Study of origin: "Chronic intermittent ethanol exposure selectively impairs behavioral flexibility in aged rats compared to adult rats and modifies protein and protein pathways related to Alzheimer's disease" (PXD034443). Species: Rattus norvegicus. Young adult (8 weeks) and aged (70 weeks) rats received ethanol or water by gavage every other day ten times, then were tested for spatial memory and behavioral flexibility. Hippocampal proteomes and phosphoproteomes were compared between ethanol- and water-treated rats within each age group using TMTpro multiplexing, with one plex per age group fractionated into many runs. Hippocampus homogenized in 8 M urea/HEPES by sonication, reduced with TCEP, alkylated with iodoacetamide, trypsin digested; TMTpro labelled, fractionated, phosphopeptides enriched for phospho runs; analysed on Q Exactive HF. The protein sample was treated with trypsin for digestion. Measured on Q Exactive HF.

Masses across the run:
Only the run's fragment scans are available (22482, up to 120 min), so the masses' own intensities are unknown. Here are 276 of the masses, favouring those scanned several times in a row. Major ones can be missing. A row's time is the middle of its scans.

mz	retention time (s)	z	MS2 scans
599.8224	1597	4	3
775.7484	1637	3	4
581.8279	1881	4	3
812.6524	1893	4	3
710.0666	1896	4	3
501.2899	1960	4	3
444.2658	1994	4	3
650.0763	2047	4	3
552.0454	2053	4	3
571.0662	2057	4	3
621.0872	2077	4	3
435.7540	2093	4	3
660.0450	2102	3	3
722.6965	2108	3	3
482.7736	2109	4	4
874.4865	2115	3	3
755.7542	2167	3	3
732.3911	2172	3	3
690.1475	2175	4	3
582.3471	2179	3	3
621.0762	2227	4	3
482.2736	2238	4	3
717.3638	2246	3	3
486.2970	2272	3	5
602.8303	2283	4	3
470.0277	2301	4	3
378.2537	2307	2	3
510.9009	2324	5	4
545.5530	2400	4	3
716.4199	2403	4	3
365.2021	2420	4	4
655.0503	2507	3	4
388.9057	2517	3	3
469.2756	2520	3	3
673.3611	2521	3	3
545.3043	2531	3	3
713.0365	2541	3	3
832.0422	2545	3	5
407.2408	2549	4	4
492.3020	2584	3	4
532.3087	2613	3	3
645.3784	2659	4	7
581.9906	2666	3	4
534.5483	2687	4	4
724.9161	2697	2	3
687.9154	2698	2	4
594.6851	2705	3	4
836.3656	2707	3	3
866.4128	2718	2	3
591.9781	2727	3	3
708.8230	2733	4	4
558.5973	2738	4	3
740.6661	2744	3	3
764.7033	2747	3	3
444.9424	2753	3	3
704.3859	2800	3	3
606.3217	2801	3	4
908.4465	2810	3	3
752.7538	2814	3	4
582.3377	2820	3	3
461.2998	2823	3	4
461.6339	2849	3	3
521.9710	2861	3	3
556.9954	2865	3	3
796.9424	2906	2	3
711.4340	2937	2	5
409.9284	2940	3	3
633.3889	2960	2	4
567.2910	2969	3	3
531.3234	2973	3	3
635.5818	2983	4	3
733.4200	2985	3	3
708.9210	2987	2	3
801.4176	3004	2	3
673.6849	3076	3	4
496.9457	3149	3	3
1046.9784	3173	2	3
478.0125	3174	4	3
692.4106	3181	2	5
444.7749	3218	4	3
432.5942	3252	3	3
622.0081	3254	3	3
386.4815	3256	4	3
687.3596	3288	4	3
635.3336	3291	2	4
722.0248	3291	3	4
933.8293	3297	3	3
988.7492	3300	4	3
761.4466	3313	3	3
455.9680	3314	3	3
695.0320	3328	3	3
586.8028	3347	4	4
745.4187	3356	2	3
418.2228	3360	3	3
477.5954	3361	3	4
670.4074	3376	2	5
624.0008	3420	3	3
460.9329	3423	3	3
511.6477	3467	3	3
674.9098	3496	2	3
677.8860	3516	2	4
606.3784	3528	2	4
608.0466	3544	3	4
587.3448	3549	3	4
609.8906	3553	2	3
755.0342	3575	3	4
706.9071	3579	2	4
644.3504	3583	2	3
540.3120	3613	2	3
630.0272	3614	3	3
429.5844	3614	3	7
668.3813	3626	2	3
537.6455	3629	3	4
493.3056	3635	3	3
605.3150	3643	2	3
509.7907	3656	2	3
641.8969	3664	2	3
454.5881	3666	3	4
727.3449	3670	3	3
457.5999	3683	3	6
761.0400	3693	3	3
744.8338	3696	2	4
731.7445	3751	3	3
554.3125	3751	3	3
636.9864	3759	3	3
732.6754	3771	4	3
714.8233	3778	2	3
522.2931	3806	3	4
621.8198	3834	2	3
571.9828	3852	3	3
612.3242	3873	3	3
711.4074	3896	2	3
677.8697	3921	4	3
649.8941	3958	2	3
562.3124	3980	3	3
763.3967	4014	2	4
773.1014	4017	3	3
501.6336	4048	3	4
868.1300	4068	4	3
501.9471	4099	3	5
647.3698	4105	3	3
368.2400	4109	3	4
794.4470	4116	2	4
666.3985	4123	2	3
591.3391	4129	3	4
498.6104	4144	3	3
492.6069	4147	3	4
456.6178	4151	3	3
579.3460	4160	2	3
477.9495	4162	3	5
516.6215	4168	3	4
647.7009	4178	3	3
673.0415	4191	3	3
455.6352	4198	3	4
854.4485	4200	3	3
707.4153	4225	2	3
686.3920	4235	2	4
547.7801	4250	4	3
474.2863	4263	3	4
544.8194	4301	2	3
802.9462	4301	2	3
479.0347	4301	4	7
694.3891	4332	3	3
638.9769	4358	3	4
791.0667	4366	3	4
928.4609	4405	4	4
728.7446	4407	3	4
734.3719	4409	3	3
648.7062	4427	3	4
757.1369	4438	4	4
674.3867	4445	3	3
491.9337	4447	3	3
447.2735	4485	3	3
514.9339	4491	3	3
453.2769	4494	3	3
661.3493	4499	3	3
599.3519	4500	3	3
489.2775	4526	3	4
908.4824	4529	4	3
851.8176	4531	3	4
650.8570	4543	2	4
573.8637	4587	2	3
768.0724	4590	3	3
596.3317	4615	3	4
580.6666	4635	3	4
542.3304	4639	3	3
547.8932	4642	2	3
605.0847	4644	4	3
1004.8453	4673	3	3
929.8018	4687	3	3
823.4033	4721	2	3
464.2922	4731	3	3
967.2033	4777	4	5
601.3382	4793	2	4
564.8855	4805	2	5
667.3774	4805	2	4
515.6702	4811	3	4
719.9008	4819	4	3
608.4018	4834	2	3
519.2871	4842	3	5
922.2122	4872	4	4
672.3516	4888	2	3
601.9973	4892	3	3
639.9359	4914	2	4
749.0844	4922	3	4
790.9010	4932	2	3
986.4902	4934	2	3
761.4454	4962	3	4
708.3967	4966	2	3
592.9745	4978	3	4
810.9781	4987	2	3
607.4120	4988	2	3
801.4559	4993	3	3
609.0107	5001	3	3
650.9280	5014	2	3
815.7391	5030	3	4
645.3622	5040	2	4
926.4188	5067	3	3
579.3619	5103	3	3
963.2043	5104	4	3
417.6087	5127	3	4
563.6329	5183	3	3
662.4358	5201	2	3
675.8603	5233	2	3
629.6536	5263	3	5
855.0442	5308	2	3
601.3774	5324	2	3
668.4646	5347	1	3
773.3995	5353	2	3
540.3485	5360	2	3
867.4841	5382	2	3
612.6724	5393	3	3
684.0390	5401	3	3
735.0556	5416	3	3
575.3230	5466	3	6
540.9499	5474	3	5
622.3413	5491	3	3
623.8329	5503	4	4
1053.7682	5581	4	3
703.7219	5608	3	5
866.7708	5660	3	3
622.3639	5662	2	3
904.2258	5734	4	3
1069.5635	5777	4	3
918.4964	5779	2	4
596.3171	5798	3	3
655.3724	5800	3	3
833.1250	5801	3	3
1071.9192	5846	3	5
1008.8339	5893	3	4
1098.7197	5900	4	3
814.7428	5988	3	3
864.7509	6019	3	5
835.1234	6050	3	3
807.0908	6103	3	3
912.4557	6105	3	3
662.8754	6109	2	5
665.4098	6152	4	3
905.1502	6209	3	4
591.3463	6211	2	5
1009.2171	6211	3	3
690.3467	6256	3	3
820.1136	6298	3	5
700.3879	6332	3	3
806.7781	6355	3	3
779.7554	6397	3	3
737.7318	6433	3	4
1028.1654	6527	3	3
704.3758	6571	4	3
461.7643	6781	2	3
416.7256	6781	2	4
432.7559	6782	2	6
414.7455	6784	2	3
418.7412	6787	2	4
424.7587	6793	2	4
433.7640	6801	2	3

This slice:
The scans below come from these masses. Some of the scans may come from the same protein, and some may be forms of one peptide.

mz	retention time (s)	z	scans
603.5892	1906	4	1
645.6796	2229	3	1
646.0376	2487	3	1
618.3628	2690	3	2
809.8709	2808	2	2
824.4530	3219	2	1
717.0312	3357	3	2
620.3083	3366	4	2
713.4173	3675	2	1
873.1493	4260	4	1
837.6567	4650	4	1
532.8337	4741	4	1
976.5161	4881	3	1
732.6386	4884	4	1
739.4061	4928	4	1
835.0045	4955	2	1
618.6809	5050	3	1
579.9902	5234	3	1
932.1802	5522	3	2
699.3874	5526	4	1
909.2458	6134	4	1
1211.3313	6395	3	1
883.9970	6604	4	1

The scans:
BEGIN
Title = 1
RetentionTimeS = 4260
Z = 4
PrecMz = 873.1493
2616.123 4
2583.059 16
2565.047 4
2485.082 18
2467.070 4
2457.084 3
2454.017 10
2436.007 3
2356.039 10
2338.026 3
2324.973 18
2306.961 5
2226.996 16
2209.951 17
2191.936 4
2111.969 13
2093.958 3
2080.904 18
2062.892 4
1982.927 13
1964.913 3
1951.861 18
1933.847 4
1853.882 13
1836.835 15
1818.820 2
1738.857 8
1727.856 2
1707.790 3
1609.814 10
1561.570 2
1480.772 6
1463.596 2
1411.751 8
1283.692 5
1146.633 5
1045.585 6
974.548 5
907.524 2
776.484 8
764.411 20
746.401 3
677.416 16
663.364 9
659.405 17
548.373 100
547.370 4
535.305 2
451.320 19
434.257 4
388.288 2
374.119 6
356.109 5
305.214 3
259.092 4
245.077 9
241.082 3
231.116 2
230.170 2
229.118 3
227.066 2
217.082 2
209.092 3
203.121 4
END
Rank 1: [TMTpro]-ETQTPLATHQS[Phospho]EEDEEDEEMVEPK[TMTpro]
Reliability: almost certain
Peak identities:
451.320  y1
548.373  y2
677.416  y3
776.484  y4
907.524  y5
434.257  b1
535.305  b2
663.364  b3
764.411  b4
974.548  b6
1045.585  b7
1146.633  b8
1283.692  b9
1411.751  b10
1707.790  b12
1836.835  b13
1951.861  b14
2080.904  b15
2209.951  b16
2324.973  b17
2454.017  b18
2583.059  b19
659.405  y3-18
746.401  b4-18
1480.772  b11-98
1609.814  b12-98
1738.857  b13-98
1818.820  b13-18
1853.882  b14-98
1933.847  b14-18
1982.927  b15-98
2062.892  b15-18
2111.969  b16-98
2191.936  b16-18
2226.996  b17-98
2306.961  b17-18
2356.039  b18-98
2436.007  b18-18
2485.082  b19-98
2565.047  b19-18
2616.123  b20-98
203.121  internal MV-28
217.082  internal ED-28
227.066  internal ED-18
229.118  internal VE
231.116  internal MV
241.082  internal EE-18
245.077  internal ED
259.092  internal EE
356.109  internal EED-18
374.119  internal EED
305.214  intact tag

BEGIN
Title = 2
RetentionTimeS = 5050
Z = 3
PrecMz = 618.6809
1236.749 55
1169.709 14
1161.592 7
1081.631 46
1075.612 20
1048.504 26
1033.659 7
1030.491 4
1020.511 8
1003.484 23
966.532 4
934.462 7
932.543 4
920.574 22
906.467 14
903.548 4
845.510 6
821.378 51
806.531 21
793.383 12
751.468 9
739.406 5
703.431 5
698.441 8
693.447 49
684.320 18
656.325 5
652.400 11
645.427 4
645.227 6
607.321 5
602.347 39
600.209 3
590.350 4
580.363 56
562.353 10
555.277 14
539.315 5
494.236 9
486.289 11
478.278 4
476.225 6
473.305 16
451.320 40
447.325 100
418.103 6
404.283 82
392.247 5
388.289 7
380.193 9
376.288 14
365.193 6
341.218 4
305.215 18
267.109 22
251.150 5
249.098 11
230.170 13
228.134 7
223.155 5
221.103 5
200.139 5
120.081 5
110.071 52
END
Rank 1: [TMTpro]-VC[Trioxidation]EHLNLLEK[TMTpro]
Reliability: highly likely
Peak identities:
451.320  y1
580.363  y2
693.447  y3
806.531  y4
920.574  y5
1033.659  y6
404.283  b1
555.277  b2
684.320  b3
821.378  b4
934.462  b5
1048.504  b6
1161.592  b7
562.353  y2-18
903.548  y5-17
1030.491  b6-18
376.288  a1
656.325  a3
793.383  a4
906.467  a5
1020.511  a6
200.139  internal LN-28
223.155  internal HL-28
228.134  internal LN
249.098  internal EH-18
251.150  internal HL
267.109  internal EH
341.218  internal LNL
365.193  internal HLN
380.193  internal EHL
418.103  internal C[Trioxidation]EH
478.278  internal HLNL
494.236  internal EHLN
110.071  Imm-H
305.215  intact tag

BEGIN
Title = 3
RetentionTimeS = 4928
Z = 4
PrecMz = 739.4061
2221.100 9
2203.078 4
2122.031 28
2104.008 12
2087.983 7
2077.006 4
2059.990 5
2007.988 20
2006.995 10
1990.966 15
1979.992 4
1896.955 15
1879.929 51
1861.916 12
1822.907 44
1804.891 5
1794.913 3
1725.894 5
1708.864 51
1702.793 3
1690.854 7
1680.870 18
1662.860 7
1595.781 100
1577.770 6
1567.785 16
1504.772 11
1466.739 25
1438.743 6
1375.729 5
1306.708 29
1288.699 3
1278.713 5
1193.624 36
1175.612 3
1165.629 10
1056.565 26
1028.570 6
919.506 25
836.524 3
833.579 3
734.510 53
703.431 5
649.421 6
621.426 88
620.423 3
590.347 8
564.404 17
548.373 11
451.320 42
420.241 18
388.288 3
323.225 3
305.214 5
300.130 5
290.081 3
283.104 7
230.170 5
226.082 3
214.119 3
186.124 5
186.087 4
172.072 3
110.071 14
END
Rank 1: [TMTpro]-N[Deamidated]GLLTDHHIC[Carbamidomethyl]EINGQNVIGLK[TMTpro]
Reliability: almost certain
Peak identities:
451.320  y1
564.404  y2
621.426  y3
734.510  y4
833.579  y5
420.241  b1
590.347  b3
703.431  b4
919.506  b6
1056.565  b7
1193.624  b8
1306.708  b9
1466.739  b10
1595.781  b11
1708.864  b12
1822.907  b13
1879.929  b14
2007.988  b15
2122.031  b16
2221.100  b17
1175.612  b8-18
1288.699  b9-18
1577.770  b11-18
1690.854  b12-18
1804.891  b13-18
1861.916  b14-18
1990.966  b15-17
2104.008  b16-18
2203.078  b17-18
1028.570  a7
1165.629  a8
1278.713  a9
1438.743  a10
1567.785  a11
1680.870  a12
1794.913  a13
1979.992  a15
172.072  internal NG
186.087  internal GQ
186.124  internal NV-28
214.119  internal NV
290.081  internal C[Carbamidomethyl]E
300.130  internal NGQ
110.071  Imm-H
305.214  intact tag

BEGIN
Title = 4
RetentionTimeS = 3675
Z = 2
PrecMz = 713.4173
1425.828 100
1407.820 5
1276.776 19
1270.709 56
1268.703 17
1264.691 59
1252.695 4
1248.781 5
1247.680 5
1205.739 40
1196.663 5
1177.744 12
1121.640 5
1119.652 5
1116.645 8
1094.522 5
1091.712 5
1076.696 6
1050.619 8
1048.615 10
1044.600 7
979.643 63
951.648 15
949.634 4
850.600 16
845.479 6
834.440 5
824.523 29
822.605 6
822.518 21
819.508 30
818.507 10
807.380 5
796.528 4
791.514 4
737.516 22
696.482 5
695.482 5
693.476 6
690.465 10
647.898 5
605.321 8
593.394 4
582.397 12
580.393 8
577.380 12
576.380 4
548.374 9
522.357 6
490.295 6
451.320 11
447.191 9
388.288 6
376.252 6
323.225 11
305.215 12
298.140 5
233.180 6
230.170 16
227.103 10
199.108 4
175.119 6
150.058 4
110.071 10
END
Rank 1: [TMTpro]-K[TMTpro]IEPEAM
Reliability: highly likely
Peak identities:
150.058  y1
447.191  y4
737.516  b1
850.600  b2
979.643  b3
1076.696  b4
1205.739  b5
1276.776  b6
822.605  a2
951.648  a3
1177.744  a5
1248.781  a6
1425.828  precursor
298.140  internal PEA
305.215  intact tag

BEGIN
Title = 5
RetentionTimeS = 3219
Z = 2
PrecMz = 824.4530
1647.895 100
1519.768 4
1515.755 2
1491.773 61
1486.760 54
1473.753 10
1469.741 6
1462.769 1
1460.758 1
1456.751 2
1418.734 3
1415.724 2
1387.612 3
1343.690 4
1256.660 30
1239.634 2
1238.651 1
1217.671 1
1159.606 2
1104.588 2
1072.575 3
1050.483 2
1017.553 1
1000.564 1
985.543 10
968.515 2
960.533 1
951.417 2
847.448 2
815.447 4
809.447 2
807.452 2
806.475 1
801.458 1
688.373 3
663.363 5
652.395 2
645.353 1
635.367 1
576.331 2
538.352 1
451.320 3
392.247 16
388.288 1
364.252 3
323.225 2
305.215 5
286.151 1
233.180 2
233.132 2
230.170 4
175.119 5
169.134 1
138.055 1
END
Rank 1: [TMTpro]-SPSSPSLGSLQQR
Reliability: almost certain
Peak identities:
175.119  y1
688.373  y6
801.458  y7
985.543  y9
1072.575  y10
1159.606  y11
1256.660  y12
392.247  b1
576.331  b3
663.363  b4
847.448  b6
960.533  b7
1017.553  b8
1104.588  b9
1217.671  b10
286.151  y2-17
968.515  y9-17
1238.651  y12-18
1239.634  y12-17
645.353  b4-18
1456.751  b12-17
364.252  a1
635.367  a4
815.447  precursor-18^2+
1647.895  precursor
305.215  intact tag

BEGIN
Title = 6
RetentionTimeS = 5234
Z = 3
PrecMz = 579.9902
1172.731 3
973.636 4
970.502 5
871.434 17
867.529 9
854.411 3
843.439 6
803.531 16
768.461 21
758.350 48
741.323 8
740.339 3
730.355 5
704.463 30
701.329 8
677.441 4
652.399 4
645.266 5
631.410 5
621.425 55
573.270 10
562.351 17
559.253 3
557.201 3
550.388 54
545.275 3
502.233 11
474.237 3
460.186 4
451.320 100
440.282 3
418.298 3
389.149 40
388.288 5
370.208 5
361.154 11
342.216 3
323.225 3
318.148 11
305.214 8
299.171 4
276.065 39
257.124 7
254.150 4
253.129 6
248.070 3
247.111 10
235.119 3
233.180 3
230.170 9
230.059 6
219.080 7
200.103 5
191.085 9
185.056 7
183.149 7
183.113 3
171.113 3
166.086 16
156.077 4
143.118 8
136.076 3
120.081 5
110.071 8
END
Rank 1: C[Carbamidomethyl]DIIAQGIVM[Oxidation]AVK[TMTpro]
Reliability: almost certain
Peak identities:
451.320  y1
550.388  y2
621.425  y3
768.461  y4
867.529  y5
276.065  b2
389.149  b3
502.233  b4
573.270  b5
701.329  b6
758.350  b7
871.434  b8
970.502  b9
704.463  y4-64
803.531  y5-64
973.636  y7-64
1172.731  y9-64
740.339  b7-18
741.323  b7-17
854.411  b8-17
248.070  a2
361.154  a3
474.237  a4
545.275  a5
730.355  a7
843.439  a8
143.118  internal GI-28
171.113  internal GI
191.085  internal M[Oxidation]A-28
200.103  internal AQ
219.080  internal M[Oxidation]A
247.111  internal VM[Oxidation]
257.124  internal AQG
299.171  internal QGI
318.148  internal VM[Oxidation]A
370.208  internal IAQG
305.214  intact tag

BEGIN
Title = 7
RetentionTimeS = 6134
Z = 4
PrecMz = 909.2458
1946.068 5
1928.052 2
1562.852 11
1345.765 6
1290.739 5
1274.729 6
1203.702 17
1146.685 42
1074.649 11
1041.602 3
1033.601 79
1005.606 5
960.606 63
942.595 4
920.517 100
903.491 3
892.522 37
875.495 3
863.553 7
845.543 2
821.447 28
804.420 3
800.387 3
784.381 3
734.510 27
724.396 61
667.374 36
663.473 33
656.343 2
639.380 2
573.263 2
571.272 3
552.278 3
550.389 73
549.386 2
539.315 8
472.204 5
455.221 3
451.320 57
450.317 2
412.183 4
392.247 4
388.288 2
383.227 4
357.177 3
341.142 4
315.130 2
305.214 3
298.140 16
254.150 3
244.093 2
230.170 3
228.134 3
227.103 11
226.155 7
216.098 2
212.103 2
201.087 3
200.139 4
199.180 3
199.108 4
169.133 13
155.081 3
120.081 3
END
Rank 1: [TMTpro]-SFQGPVLIGSSQGGVNIEDVAAENPEAIVK[TMTpro]
Reliability: almost certain
Peak identities:
451.320  y1
550.389  y2
663.473  y3
734.510  y4
863.553  y5
960.606  y6
1074.649  y7
1274.729  y9
1345.765  y10
392.247  b1
539.315  b2
667.374  b3
724.396  b4
821.447  b5
920.517  b6
1033.601  b7
1146.685  b8
1203.702  b9
1290.739  b10
1562.852  b13
1946.068  b17
845.543  y5-18
942.595  y6-18
804.420  b5-17
903.491  b6-17
1928.052  b17-18
639.380  a3
892.522  a6
1005.606  a7
155.081  internal GP
199.108  internal PE-28
200.139  internal NI-28
201.087  internal AE
212.103  internal NP
216.098  internal SQ
227.103  internal PE
228.134  internal NI
244.093  internal EN
254.150  internal GPV
298.140  internal PEA
315.130  internal AEN
357.177  internal NIE
412.183  internal AENP
472.204  internal NIED
120.081  Imm-F
305.214  intact tag

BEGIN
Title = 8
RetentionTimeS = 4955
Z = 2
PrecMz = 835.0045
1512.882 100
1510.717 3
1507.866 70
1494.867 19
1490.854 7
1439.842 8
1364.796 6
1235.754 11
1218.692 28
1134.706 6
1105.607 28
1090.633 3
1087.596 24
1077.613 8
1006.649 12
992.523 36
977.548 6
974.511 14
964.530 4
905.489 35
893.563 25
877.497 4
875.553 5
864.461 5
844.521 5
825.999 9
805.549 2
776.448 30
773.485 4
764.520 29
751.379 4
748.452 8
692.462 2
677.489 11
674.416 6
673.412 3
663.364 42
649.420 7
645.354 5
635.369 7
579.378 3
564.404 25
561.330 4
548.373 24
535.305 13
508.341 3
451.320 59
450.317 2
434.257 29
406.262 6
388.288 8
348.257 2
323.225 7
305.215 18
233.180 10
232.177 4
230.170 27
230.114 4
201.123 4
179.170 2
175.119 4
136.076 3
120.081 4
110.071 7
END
Rank 1: [TMTpro]-ETQIESLIK[TMTpro]
Reliability: almost certain
Peak identities:
451.320  y1
564.404  y2
677.489  y3
764.520  y4
893.563  y5
1006.649  y6
1134.706  y7
1235.754  y8
434.257  b1
535.305  b2
663.364  b3
776.448  b4
905.489  b5
992.523  b6
1105.607  b7
1218.692  b8
875.553  y5-18
645.354  b3-18
974.511  b6-18
1087.596  b7-18
406.262  a1
635.369  a3
748.452  a4
877.497  a5
964.530  a6
1077.613  a7
825.999  precursor-18^2+
201.123  internal SL
230.114  internal TQ
305.215  intact tag

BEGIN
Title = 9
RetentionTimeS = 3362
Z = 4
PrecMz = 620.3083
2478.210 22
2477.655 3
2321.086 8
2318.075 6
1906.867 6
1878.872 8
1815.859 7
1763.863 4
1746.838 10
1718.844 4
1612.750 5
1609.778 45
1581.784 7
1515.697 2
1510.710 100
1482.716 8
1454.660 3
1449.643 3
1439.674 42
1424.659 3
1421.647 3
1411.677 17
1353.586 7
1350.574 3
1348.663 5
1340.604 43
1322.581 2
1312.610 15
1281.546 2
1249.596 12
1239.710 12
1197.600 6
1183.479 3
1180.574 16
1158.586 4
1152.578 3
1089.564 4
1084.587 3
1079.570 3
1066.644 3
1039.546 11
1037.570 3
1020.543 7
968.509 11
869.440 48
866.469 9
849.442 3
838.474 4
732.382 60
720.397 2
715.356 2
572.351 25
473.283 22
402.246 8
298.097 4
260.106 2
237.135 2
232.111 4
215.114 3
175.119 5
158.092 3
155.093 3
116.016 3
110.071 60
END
Rank 1: [TMTpro]-FREEPGC[Carbamidomethyl]C[Carbamidomethyl]VAVHC[Carbamidomethyl]VAGLGR
Reliability: almost certain
Peak identities:
175.119  y1
402.246  y4
473.283  y5
572.351  y6
732.382  y7
869.440  y8
968.509  y9
1039.546  y10
1515.697  y14
1612.750  y15
866.469  b4
1020.543  b6
1180.574  b7
1340.604  b8
1439.674  b9
1510.710  b10
1609.778  b11
1746.838  b12
1906.867  b13
158.092  y1-17
215.114  y2-17
715.356  y7-17
720.397  b3-17
849.442  b4-17
838.474  a4
1152.578  a7
1312.610  a8
1411.677  a9
1482.716  a10
1581.784  a11
1718.844  a12
1878.872  a13
2478.210  precursor
232.111  internal C[Carbamidomethyl]V-28
237.135  internal VH
260.106  internal C[Carbamidomethyl]V
298.097  internal HC[Carbamidomethyl]
110.071  Imm-H

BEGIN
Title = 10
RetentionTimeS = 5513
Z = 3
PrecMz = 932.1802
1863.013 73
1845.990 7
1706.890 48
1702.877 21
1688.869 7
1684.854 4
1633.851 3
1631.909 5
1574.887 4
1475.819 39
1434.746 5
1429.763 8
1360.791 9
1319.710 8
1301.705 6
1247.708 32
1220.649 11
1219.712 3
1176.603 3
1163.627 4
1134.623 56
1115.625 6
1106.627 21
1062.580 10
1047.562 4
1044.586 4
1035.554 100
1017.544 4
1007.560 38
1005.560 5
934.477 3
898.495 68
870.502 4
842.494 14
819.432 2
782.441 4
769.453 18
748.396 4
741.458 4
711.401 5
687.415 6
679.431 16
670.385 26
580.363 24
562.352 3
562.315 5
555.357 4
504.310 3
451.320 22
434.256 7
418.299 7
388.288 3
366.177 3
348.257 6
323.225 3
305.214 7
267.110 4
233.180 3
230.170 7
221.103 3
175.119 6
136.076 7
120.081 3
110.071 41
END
Rank 1: [TMTpro]-LHDVEHVLIDVGTGYYVEK[TMTpro]
Reliability: almost certain
Peak identities:
451.320  y1
580.363  y2
679.431  y3
842.494  y4
1005.560  y5
1062.580  y6
1163.627  y7
1220.649  y8
1319.710  y9
1434.746  y10
418.299  b1
555.357  b2
670.385  b3
769.453  b4
898.495  b5
1035.554  b6
1134.623  b7
1247.708  b8
1360.791  b9
1475.819  b10
1574.887  b11
1631.909  b12
562.352  y2-18
1301.705  y9-18
1017.544  b6-18
741.458  a4
870.502  a5
1007.560  a6
1106.627  a7
1219.712  a8
267.110  internal EH
366.177  internal VEH
110.071  Imm-H
136.076  Imm-Y
305.214  intact tag

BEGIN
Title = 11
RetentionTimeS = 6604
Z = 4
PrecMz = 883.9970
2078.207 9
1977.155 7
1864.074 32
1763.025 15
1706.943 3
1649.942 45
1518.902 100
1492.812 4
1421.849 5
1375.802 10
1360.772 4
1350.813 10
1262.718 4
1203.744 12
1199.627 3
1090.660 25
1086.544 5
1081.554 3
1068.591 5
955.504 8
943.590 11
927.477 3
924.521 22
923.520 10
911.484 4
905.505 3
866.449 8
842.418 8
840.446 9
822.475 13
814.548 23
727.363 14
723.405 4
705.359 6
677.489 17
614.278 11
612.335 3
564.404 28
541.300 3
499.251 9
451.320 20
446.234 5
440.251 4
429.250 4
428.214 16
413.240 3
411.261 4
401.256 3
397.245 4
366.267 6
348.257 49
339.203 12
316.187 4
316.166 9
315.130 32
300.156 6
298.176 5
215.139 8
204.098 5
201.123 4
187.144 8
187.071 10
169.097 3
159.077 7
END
Rank 1: DAQIADILSTAGTVVTITIMPAFIFEHIIK[TMTpro]
Reliability: almost certain
Peak identities:
451.320  y1
564.404  y2
677.489  y3
814.548  y4
943.590  y5
1090.660  y6
1203.744  y7
1350.813  y8
1421.849  y9
1518.902  y10
1649.942  y11
1763.025  y12
1864.074  y13
1977.155  y14
2078.207  y15
187.071  b2
315.130  b3
428.214  b4
499.251  b5
614.278  b6
727.363  b7
840.446  b8
927.477  b9
1081.554  b11-18
159.077  a2
169.097  internal PA
187.144  internal TI-28
201.123  internal LS
215.139  internal TI
298.176  internal TIT-18
300.156  internal IAD
316.166  internal PAF
316.187  internal TIT
413.240  internal IADI
429.250  internal PAFI
705.359  internal PAFIFE

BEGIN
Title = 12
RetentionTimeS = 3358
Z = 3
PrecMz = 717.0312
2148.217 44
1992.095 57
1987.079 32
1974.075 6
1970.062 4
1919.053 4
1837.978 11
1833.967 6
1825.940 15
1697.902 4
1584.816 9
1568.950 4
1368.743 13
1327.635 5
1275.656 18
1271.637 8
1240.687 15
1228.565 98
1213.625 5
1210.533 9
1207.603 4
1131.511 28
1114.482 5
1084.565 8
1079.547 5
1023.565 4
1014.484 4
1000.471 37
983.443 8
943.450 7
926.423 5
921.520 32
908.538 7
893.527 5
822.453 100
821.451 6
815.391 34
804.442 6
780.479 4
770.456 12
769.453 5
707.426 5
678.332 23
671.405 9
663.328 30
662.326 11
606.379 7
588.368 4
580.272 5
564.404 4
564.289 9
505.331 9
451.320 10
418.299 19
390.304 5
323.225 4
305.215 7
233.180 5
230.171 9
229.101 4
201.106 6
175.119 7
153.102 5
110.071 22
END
Rank 1: [TMTpro]-ISTTDVPMGQHNFQNR
Reliability: almost certain
Peak identities:
175.119  y1
564.289  y4
678.332  y5
815.391  y6
943.450  y7
1000.471  y8
1131.511  y9
1228.565  y10
1327.635  y11
418.299  b1
505.331  b2
606.379  b3
707.426  b4
822.453  b5
921.520  b6
926.423  y7-17
983.443  y8-17
1114.482  y9-17
588.368  b3-18
804.442  b5-18
390.304  a1
893.527  a6
201.106  internal PM-28
229.101  internal PM
110.071  Imm-H
305.215  intact tag

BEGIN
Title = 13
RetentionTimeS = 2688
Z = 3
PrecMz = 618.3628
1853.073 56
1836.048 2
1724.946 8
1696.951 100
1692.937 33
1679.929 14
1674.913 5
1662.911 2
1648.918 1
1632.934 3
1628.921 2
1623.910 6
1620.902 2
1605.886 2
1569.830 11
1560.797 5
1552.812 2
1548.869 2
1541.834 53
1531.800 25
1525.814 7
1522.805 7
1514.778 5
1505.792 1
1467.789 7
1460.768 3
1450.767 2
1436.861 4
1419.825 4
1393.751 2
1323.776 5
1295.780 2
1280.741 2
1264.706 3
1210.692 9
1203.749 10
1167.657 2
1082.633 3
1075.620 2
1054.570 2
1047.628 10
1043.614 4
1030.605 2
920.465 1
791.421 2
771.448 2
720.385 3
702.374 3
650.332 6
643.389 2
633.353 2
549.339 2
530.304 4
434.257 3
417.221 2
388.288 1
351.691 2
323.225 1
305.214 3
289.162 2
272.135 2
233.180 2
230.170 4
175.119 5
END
Rank 1: [TMTpro]-ETDK[TMTpro]QILQNR
Reliability: highly likely
Peak identities:
175.119  y1
289.162  y2
417.221  y3
530.304  y4
643.389  y5
771.448  y6
1203.749  y7
1419.825  y9
434.257  b1
650.332  b3
1082.633  b4
1210.692  b5
1323.776  b6
1436.861  b7
272.135  y2-17
1295.780  a6
1853.073  precursor
305.214  intact tag

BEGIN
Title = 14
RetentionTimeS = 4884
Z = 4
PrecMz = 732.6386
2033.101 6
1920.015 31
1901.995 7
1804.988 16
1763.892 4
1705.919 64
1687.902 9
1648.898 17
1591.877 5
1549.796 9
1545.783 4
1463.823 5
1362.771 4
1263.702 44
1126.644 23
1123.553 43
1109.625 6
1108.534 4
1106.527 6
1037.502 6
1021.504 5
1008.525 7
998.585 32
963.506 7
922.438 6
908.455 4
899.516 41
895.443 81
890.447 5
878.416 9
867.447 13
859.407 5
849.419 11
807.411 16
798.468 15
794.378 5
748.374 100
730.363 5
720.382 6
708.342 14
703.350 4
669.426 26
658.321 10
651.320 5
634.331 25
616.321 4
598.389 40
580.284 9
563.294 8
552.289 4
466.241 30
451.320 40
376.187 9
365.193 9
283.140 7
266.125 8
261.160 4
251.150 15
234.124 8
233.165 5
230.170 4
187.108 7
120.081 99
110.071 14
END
Rank 1: LHGGTPANFLDVGGGATVHQVTEAFK[TMTpro]
Reliability: almost certain
Peak identities:
451.320  y1
598.389  y2
669.426  y3
798.468  y4
899.516  y5
998.585  y6
1126.644  y7
1263.702  y8
1362.771  y9
1463.823  y10
1591.877  y12
1648.898  y13
1705.919  y14
1804.988  y15
1920.015  y16
2033.101  y17
251.150  b2
365.193  b4
466.241  b5
563.294  b6
634.331  b7
748.374  b8
895.443  b9
1008.525  b10
1123.553  b11
1109.625  y7-17
1687.902  y14-18
1901.995  y16-18
616.321  b7-18
730.363  b8-18
878.416  b9-17
1106.527  b11-17
720.382  a8
867.447  a9
233.165  internal FL-28
261.160  internal FL
266.125  internal HQ
283.140  internal PAN
376.187  internal FLD
658.321  internal PANFLD
110.071  Imm-H
120.081  Imm-F

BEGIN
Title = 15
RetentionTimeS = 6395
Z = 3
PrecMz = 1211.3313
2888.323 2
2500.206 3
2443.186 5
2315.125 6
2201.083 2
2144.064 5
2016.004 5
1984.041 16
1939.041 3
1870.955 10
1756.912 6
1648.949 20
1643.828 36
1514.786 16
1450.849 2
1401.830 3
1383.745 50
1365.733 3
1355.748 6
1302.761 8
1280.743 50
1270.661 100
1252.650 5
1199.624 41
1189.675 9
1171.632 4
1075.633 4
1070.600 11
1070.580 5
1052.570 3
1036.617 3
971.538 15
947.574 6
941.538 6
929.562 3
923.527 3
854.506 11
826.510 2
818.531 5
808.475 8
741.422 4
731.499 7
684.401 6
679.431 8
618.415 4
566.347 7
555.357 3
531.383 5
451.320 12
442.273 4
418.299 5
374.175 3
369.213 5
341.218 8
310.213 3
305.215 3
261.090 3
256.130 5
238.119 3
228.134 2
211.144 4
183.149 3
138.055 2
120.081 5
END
Rank 1: [TMTpro]-HLEGLSEEAIMELNLPTGIPIVYELDK[TMTpro]
Reliability: almost certain
Peak identities:
451.320  y1
566.347  y2
679.431  y3
808.475  y4
971.538  y5
1070.600  y6
1280.743  y8
1450.849  y10
1648.949  y12
442.273  b1
555.357  b2
684.401  b3
741.422  b4
854.506  b5
941.538  b6
1070.580  b7
1199.624  b8
1270.661  b9
1383.745  b10
1514.786  b11
1643.828  b12
1756.912  b13
1870.955  b14
1984.041  b15
923.527  b6-18
1052.570  b7-18
1252.650  b9-18
1365.733  b10-18
826.510  a5
1171.632  a8
1355.748  a10
183.149  internal LP-28
211.144  internal LP
228.134  internal LN
238.119  internal PTG-18
256.130  internal PTG
261.090  internal ME
310.213  internal PIV
341.218  internal LNL
369.213  internal LPTG
374.175  internal IME
305.215  intact tag

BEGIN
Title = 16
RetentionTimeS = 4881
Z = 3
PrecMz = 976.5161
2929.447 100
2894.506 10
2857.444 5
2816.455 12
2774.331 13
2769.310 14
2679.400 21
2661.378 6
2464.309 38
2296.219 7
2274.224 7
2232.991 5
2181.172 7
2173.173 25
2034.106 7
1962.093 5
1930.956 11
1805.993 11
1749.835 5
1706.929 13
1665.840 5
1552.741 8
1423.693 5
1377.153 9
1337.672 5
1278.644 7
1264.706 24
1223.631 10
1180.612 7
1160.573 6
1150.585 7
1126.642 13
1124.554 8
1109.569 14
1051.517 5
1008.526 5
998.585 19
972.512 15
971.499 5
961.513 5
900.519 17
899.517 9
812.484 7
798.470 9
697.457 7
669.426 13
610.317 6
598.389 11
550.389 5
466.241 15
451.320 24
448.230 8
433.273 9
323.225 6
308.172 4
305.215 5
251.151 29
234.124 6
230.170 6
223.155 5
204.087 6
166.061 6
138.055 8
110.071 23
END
Same neutral mass as scan 14, in a different charge state and at about the same time. Recurring here: scan 14's b10, y1, y2, y3, y4, y5, y6 and y7.
Rank 1: LHGGTPANFLDVGGGATVHQVTEAFK[TMTpro]
Reliability: highly likely
Peak identities:
451.320  y1
598.389  y2
669.426  y3
798.470  y4
899.517  y5
998.585  y6
1126.642  y7
251.151  b2
308.172  b3
466.241  b5
1008.526  b10
223.155  a2
110.071  Imm-H
305.215  intact tag

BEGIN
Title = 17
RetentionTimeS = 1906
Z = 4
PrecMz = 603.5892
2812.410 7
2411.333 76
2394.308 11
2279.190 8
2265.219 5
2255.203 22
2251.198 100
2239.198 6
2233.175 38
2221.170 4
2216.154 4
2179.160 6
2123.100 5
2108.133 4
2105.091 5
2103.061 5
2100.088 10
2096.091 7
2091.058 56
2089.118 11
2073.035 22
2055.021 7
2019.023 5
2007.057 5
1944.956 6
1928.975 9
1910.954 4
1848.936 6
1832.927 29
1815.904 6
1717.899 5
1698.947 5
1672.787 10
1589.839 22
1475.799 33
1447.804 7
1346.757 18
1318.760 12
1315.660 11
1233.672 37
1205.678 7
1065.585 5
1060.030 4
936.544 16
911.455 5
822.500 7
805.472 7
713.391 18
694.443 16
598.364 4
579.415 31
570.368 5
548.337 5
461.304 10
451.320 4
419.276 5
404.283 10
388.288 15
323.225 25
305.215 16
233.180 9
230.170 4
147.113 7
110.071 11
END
Rank 1: [TMTpro]-VGHDSELENQDK[TMTpro]K[TMTpro]
Reliability: more likely than not
Peak identities:
451.320  y1
1698.947  y9
404.283  b1
461.304  b2
598.364  b3
713.391  b4
911.455  b6-18
570.368  a3
2411.333  precursor
110.071  Imm-H
305.215  intact tag

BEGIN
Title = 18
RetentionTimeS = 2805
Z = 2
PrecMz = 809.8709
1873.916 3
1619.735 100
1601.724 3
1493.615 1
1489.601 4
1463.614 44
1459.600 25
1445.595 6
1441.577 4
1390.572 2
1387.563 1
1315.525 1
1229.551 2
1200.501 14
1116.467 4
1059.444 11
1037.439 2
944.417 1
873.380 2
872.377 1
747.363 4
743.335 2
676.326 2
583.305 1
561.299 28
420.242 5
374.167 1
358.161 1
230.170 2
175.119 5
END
Rank 1: [TMTpro]-DYC[Carbamidomethyl]EADGLSER
Reliability: almost certain
Peak identities:
175.119  y1
561.299  y5
676.326  y6
747.363  y7
420.242  b1
583.305  b2
743.335  b3
872.377  b4
374.167  y3-17

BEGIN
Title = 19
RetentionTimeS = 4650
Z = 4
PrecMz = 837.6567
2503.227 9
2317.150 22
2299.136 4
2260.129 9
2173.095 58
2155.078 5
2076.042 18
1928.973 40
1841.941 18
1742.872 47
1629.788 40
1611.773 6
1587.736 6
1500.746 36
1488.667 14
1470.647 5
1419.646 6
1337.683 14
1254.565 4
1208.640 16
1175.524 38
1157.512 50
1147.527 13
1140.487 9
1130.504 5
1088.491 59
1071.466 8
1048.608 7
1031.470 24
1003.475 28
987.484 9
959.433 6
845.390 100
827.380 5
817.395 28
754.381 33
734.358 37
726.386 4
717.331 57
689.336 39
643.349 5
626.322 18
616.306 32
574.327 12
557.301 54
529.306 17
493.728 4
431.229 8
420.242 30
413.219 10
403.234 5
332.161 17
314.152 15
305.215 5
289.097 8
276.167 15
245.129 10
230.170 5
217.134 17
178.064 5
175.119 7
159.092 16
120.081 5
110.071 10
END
Rank 1: [TMTpro]-DHC[Carbamidomethyl]QWGSPFSVIEYEC[Carbamidomethyl]K[TMTpro]PNETR
Reliability: almost certain
Peak identities:
175.119  y1
276.167  y2
616.306  y5
1048.608  y6
1208.640  y7
1337.683  y8
1500.746  y9
1629.788  y10
1742.872  y11
1841.941  y12
1928.973  y13
2076.042  y14
2173.095  y15
2260.129  y16
2317.150  y17
2503.227  y18
420.242  b1
557.301  b2
717.331  b3
845.390  b4
1031.470  b5
1088.491  b6
1175.524  b7
1419.646  b9
1611.773  y10-18
2155.078  y15-18
2299.136  y17-18
827.380  b4-18
1071.466  b6-17
1157.512  b7-18
1254.565  b8-18
1488.667  b10-18
1587.736  b11-18
529.306  a2
689.336  a3
817.395  a4
1003.475  a5
1147.527  a7
217.134  internal PF-28
245.129  internal PF
289.097  internal C[Carbamidomethyl]Q
314.152  internal SPF-18
332.161  internal SPF
431.229  internal PFSV
110.071  Imm-H
120.081  Imm-F
159.092  Imm-W
305.215  intact tag

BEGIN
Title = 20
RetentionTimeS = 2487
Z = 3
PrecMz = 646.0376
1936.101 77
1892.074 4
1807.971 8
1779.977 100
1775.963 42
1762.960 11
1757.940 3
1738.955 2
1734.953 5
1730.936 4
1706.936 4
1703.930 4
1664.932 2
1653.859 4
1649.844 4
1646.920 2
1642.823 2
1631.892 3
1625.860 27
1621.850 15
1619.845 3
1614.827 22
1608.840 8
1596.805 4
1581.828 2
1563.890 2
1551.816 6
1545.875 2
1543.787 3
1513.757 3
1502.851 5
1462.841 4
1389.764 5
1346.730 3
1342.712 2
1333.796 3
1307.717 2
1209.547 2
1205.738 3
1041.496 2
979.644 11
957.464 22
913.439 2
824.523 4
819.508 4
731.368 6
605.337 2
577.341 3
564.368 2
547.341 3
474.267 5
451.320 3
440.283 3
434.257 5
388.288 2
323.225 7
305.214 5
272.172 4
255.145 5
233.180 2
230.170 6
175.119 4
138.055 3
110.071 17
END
Rank 1: [TMTpro]-ELK[TMTpro]PEQETTPR
Reliability: almost certain
Peak identities:
175.119  y1
272.172  y2
474.267  y4
731.368  y6
957.464  y8
1389.764  y9
1502.851  y10
434.257  b1
547.341  b2
979.644  b3
1205.738  b5
1333.796  b6
1462.841  b7
1563.890  b8
1664.932  b9
255.145  y2-17
1545.875  b8-18
1646.920  b9-18
1936.101  precursor
305.214  intact tag

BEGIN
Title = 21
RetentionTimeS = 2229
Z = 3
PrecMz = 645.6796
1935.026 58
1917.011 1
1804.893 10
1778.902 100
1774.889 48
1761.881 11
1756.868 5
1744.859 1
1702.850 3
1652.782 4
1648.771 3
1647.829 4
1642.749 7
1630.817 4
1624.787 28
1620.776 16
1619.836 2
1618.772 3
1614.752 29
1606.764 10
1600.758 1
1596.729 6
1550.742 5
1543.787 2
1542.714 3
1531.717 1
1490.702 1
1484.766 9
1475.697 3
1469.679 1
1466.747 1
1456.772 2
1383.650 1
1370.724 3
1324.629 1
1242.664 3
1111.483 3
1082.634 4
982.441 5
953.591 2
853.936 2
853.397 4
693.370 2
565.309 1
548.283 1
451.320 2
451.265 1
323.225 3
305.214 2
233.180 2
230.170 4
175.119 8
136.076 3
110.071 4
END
Rank 1: [TMTpro]-SK[TMTpro]EEC[Carbamidomethyl]QNYIR
Reliability: highly likely
Peak identities:
175.119  y1
451.265  y3
565.309  y4
693.370  y5
853.397  y6
982.441  y7
1111.483  y8
1543.787  y9
953.591  b3
1082.634  b4
1242.664  b5
1370.724  b6
1484.766  b7
1647.829  b8
548.283  y4-17
1466.747  b7-18
1630.817  b8-17
1456.772  a7
1619.836  a8
1935.026  precursor
136.076  Imm-Y
305.214  intact tag

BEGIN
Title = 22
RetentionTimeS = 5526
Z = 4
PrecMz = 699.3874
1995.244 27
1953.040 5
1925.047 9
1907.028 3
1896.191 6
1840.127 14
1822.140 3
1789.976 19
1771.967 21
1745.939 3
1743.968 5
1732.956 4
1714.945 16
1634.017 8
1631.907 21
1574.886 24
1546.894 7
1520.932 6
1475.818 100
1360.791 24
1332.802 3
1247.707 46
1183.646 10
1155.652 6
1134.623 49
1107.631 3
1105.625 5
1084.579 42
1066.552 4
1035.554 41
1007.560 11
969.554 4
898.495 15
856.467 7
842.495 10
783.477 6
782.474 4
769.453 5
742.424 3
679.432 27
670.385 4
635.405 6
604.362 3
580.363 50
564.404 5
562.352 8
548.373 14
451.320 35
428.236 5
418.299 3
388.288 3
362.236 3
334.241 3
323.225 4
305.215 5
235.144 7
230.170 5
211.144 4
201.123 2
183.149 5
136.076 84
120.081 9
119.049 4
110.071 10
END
Same neutral mass as scan 10, in a different charge state and at about the same time. Recurring here: scan 10's b9, b10, b11, b12, y1, y2, y3 and y4.
Rank 1: [TMTpro]-LHDVEHVLIDVGTGYYVEK[TMTpro]
Reliability: almost certain
Peak identities:
451.320  y1
580.363  y2
679.432  y3
842.495  y4
418.299  b1
670.385  b3
769.453  b4
898.495  b5
1035.554  b6
1134.623  b7
1247.707  b8
1360.791  b9
1475.818  b10
1574.886  b11
1631.907  b12
1732.956  b13
1789.976  b14
1953.040  b15
562.352  y2-18
1714.945  b13-18
1771.967  b14-18
1007.560  a6
1332.802  a9
1546.894  a11
1925.047  a15
110.071  Imm-H
136.076  Imm-Y
305.215  intact tag

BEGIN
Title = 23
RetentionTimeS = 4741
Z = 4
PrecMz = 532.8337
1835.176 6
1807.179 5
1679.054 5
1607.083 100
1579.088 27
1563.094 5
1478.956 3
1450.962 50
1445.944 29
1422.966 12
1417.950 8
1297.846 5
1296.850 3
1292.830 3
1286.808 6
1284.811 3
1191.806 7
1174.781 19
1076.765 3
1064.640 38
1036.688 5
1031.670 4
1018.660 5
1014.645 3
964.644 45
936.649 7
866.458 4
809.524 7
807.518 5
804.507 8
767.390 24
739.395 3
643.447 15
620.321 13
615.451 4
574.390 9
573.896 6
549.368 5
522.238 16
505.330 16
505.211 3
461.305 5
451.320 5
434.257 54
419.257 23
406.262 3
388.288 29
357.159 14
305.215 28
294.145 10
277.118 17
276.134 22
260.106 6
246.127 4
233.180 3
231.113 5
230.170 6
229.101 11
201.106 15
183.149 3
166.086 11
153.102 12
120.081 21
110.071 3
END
Rank 1: [TMTpro]-NLK[TMTpro]PIK[TMTpro]PMQF
Reliability: almost certain
Peak identities:
166.086  y1
294.145  y2
522.238  y4
419.257  b1
964.644  b3
1174.781  b5
1607.083  b6
1835.176  b8
276.134  y2-18
277.118  y2-17
505.211  y4-17
936.649  a3
1579.088  a6
1807.179  a8
357.159  internal PMQ
643.447  internal LK[TMTpro]P
120.081  Imm-F
305.215  intact tag

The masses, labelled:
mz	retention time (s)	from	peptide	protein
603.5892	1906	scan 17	[TMTpro]-VGHDSELENQDK[TMTpro]K[TMTpro] (uncertain)	Dync1i1, if the peptide is right
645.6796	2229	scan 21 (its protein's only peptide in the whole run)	[TMTpro]-SK[TMTpro]EEC[Carbamidomethyl]QNYIR	Sema5a (rests on one peptide)
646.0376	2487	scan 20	[TMTpro]-ELK[TMTpro]PEQETTPR	Epb41l1
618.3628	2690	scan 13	[TMTpro]-ETDK[TMTpro]QILQNR	Myo6
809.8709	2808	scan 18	[TMTpro]-DYC[Carbamidomethyl]EADGLSER	Epb41l1
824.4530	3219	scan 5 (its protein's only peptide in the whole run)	[TMTpro]-SPSSPSLGSLQQR	Clip3 (rests on one peptide)
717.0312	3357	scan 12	[TMTpro]-ISTTDVPMGQHNFQNR	Adcy2
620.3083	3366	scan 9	[TMTpro]-FREEPGC[Carbamidomethyl]C[Carbamidomethyl]VAVHC[Carbamidomethyl]VAGLGR	Ptp4a2
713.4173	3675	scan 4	[TMTpro]-K[TMTpro]IEPEAM	Epb41l1
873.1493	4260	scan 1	[TMTpro]-ETQTPLATHQS[Phospho]EEDEEDEEMVEPK[TMTpro]	Dync1i1
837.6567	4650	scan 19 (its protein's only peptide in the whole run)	[TMTpro]-DHC[Carbamidomethyl]QWGSPFSVIEYEC[Carbamidomethyl]K[TMTpro]PNETR	Cnrip1 (rests on one peptide)
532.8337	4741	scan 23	[TMTpro]-NLK[TMTpro]PIK[TMTpro]PMQF	Pgam1
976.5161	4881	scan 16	LHGGTPANFLDVGGGATVHQVTEAFK[TMTpro]	Sucla2
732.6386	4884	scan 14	LHGGTPANFLDVGGGATVHQVTEAFK[TMTpro]	Sucla2
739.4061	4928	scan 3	[TMTpro]-N[Deamidated]GLLTDHHIC[Carbamidomethyl]EINGQNVIGLK[TMTpro]	Sdcbp
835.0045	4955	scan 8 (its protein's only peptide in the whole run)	[TMTpro]-ETQIESLIK[TMTpro]	Mia2 (rests on one peptide)
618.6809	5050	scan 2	[TMTpro]-VC[Trioxidation]EHLNLLEK[TMTpro]	Epb41l1
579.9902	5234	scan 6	C[Carbamidomethyl]DIIAQGIVM[Oxidation]AVK[TMTpro]	Sucla2
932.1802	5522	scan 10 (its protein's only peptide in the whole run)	[TMTpro]-LHDVEHVLIDVGTGYYVEK[TMTpro]	Prefoldin subunit 5 (A6KCU4) (rests on one peptide)
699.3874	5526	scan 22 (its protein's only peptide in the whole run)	[TMTpro]-LHDVEHVLIDVGTGYYVEK[TMTpro]	Prefoldin subunit 5 (A6KCU4) (rests on one peptide)
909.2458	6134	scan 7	[TMTpro]-SFQGPVLIGSSQGGVNIEDVAAENPEAIVK[TMTpro]	Sucla2
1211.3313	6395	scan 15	[TMTpro]-HLEGLSEEAIMELNLPTGIPIVYELDK[TMTpro]	Pgam1
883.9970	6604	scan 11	DAQIADILSTAGTVVTITIMPAFIFEHIIK[TMTpro]	Sdcbp

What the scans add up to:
- Scans 2, 4, 18 and 20: 4 peptides of Band 4.1-like protein 1 (Epb41l1, Q9WTP0). These scans cover residues 67-77, 126-135, 481-491 and 709-715 of its 879 residues.
- Scans 3 and 11: 2 peptides of Syntenin-1 (Sdcbp, Q9JI92). These scans cover residues 232-282 of its 300 residues.
- Scans 6, 7, 14 and 16: 3 peptides of Succinate--CoA ligase [ADP-forming] subunit beta, mitochondrial (Sucla2, A0A8I6A1U8). These scans cover residues 178-207, 325-350 and 372-384 of its 451 residues.
- Scans 15 and 23: 2 peptides of Phosphoglycerate mutase 1 (Pgam1, P25113). These scans cover residues 196-232 of its 254 residues.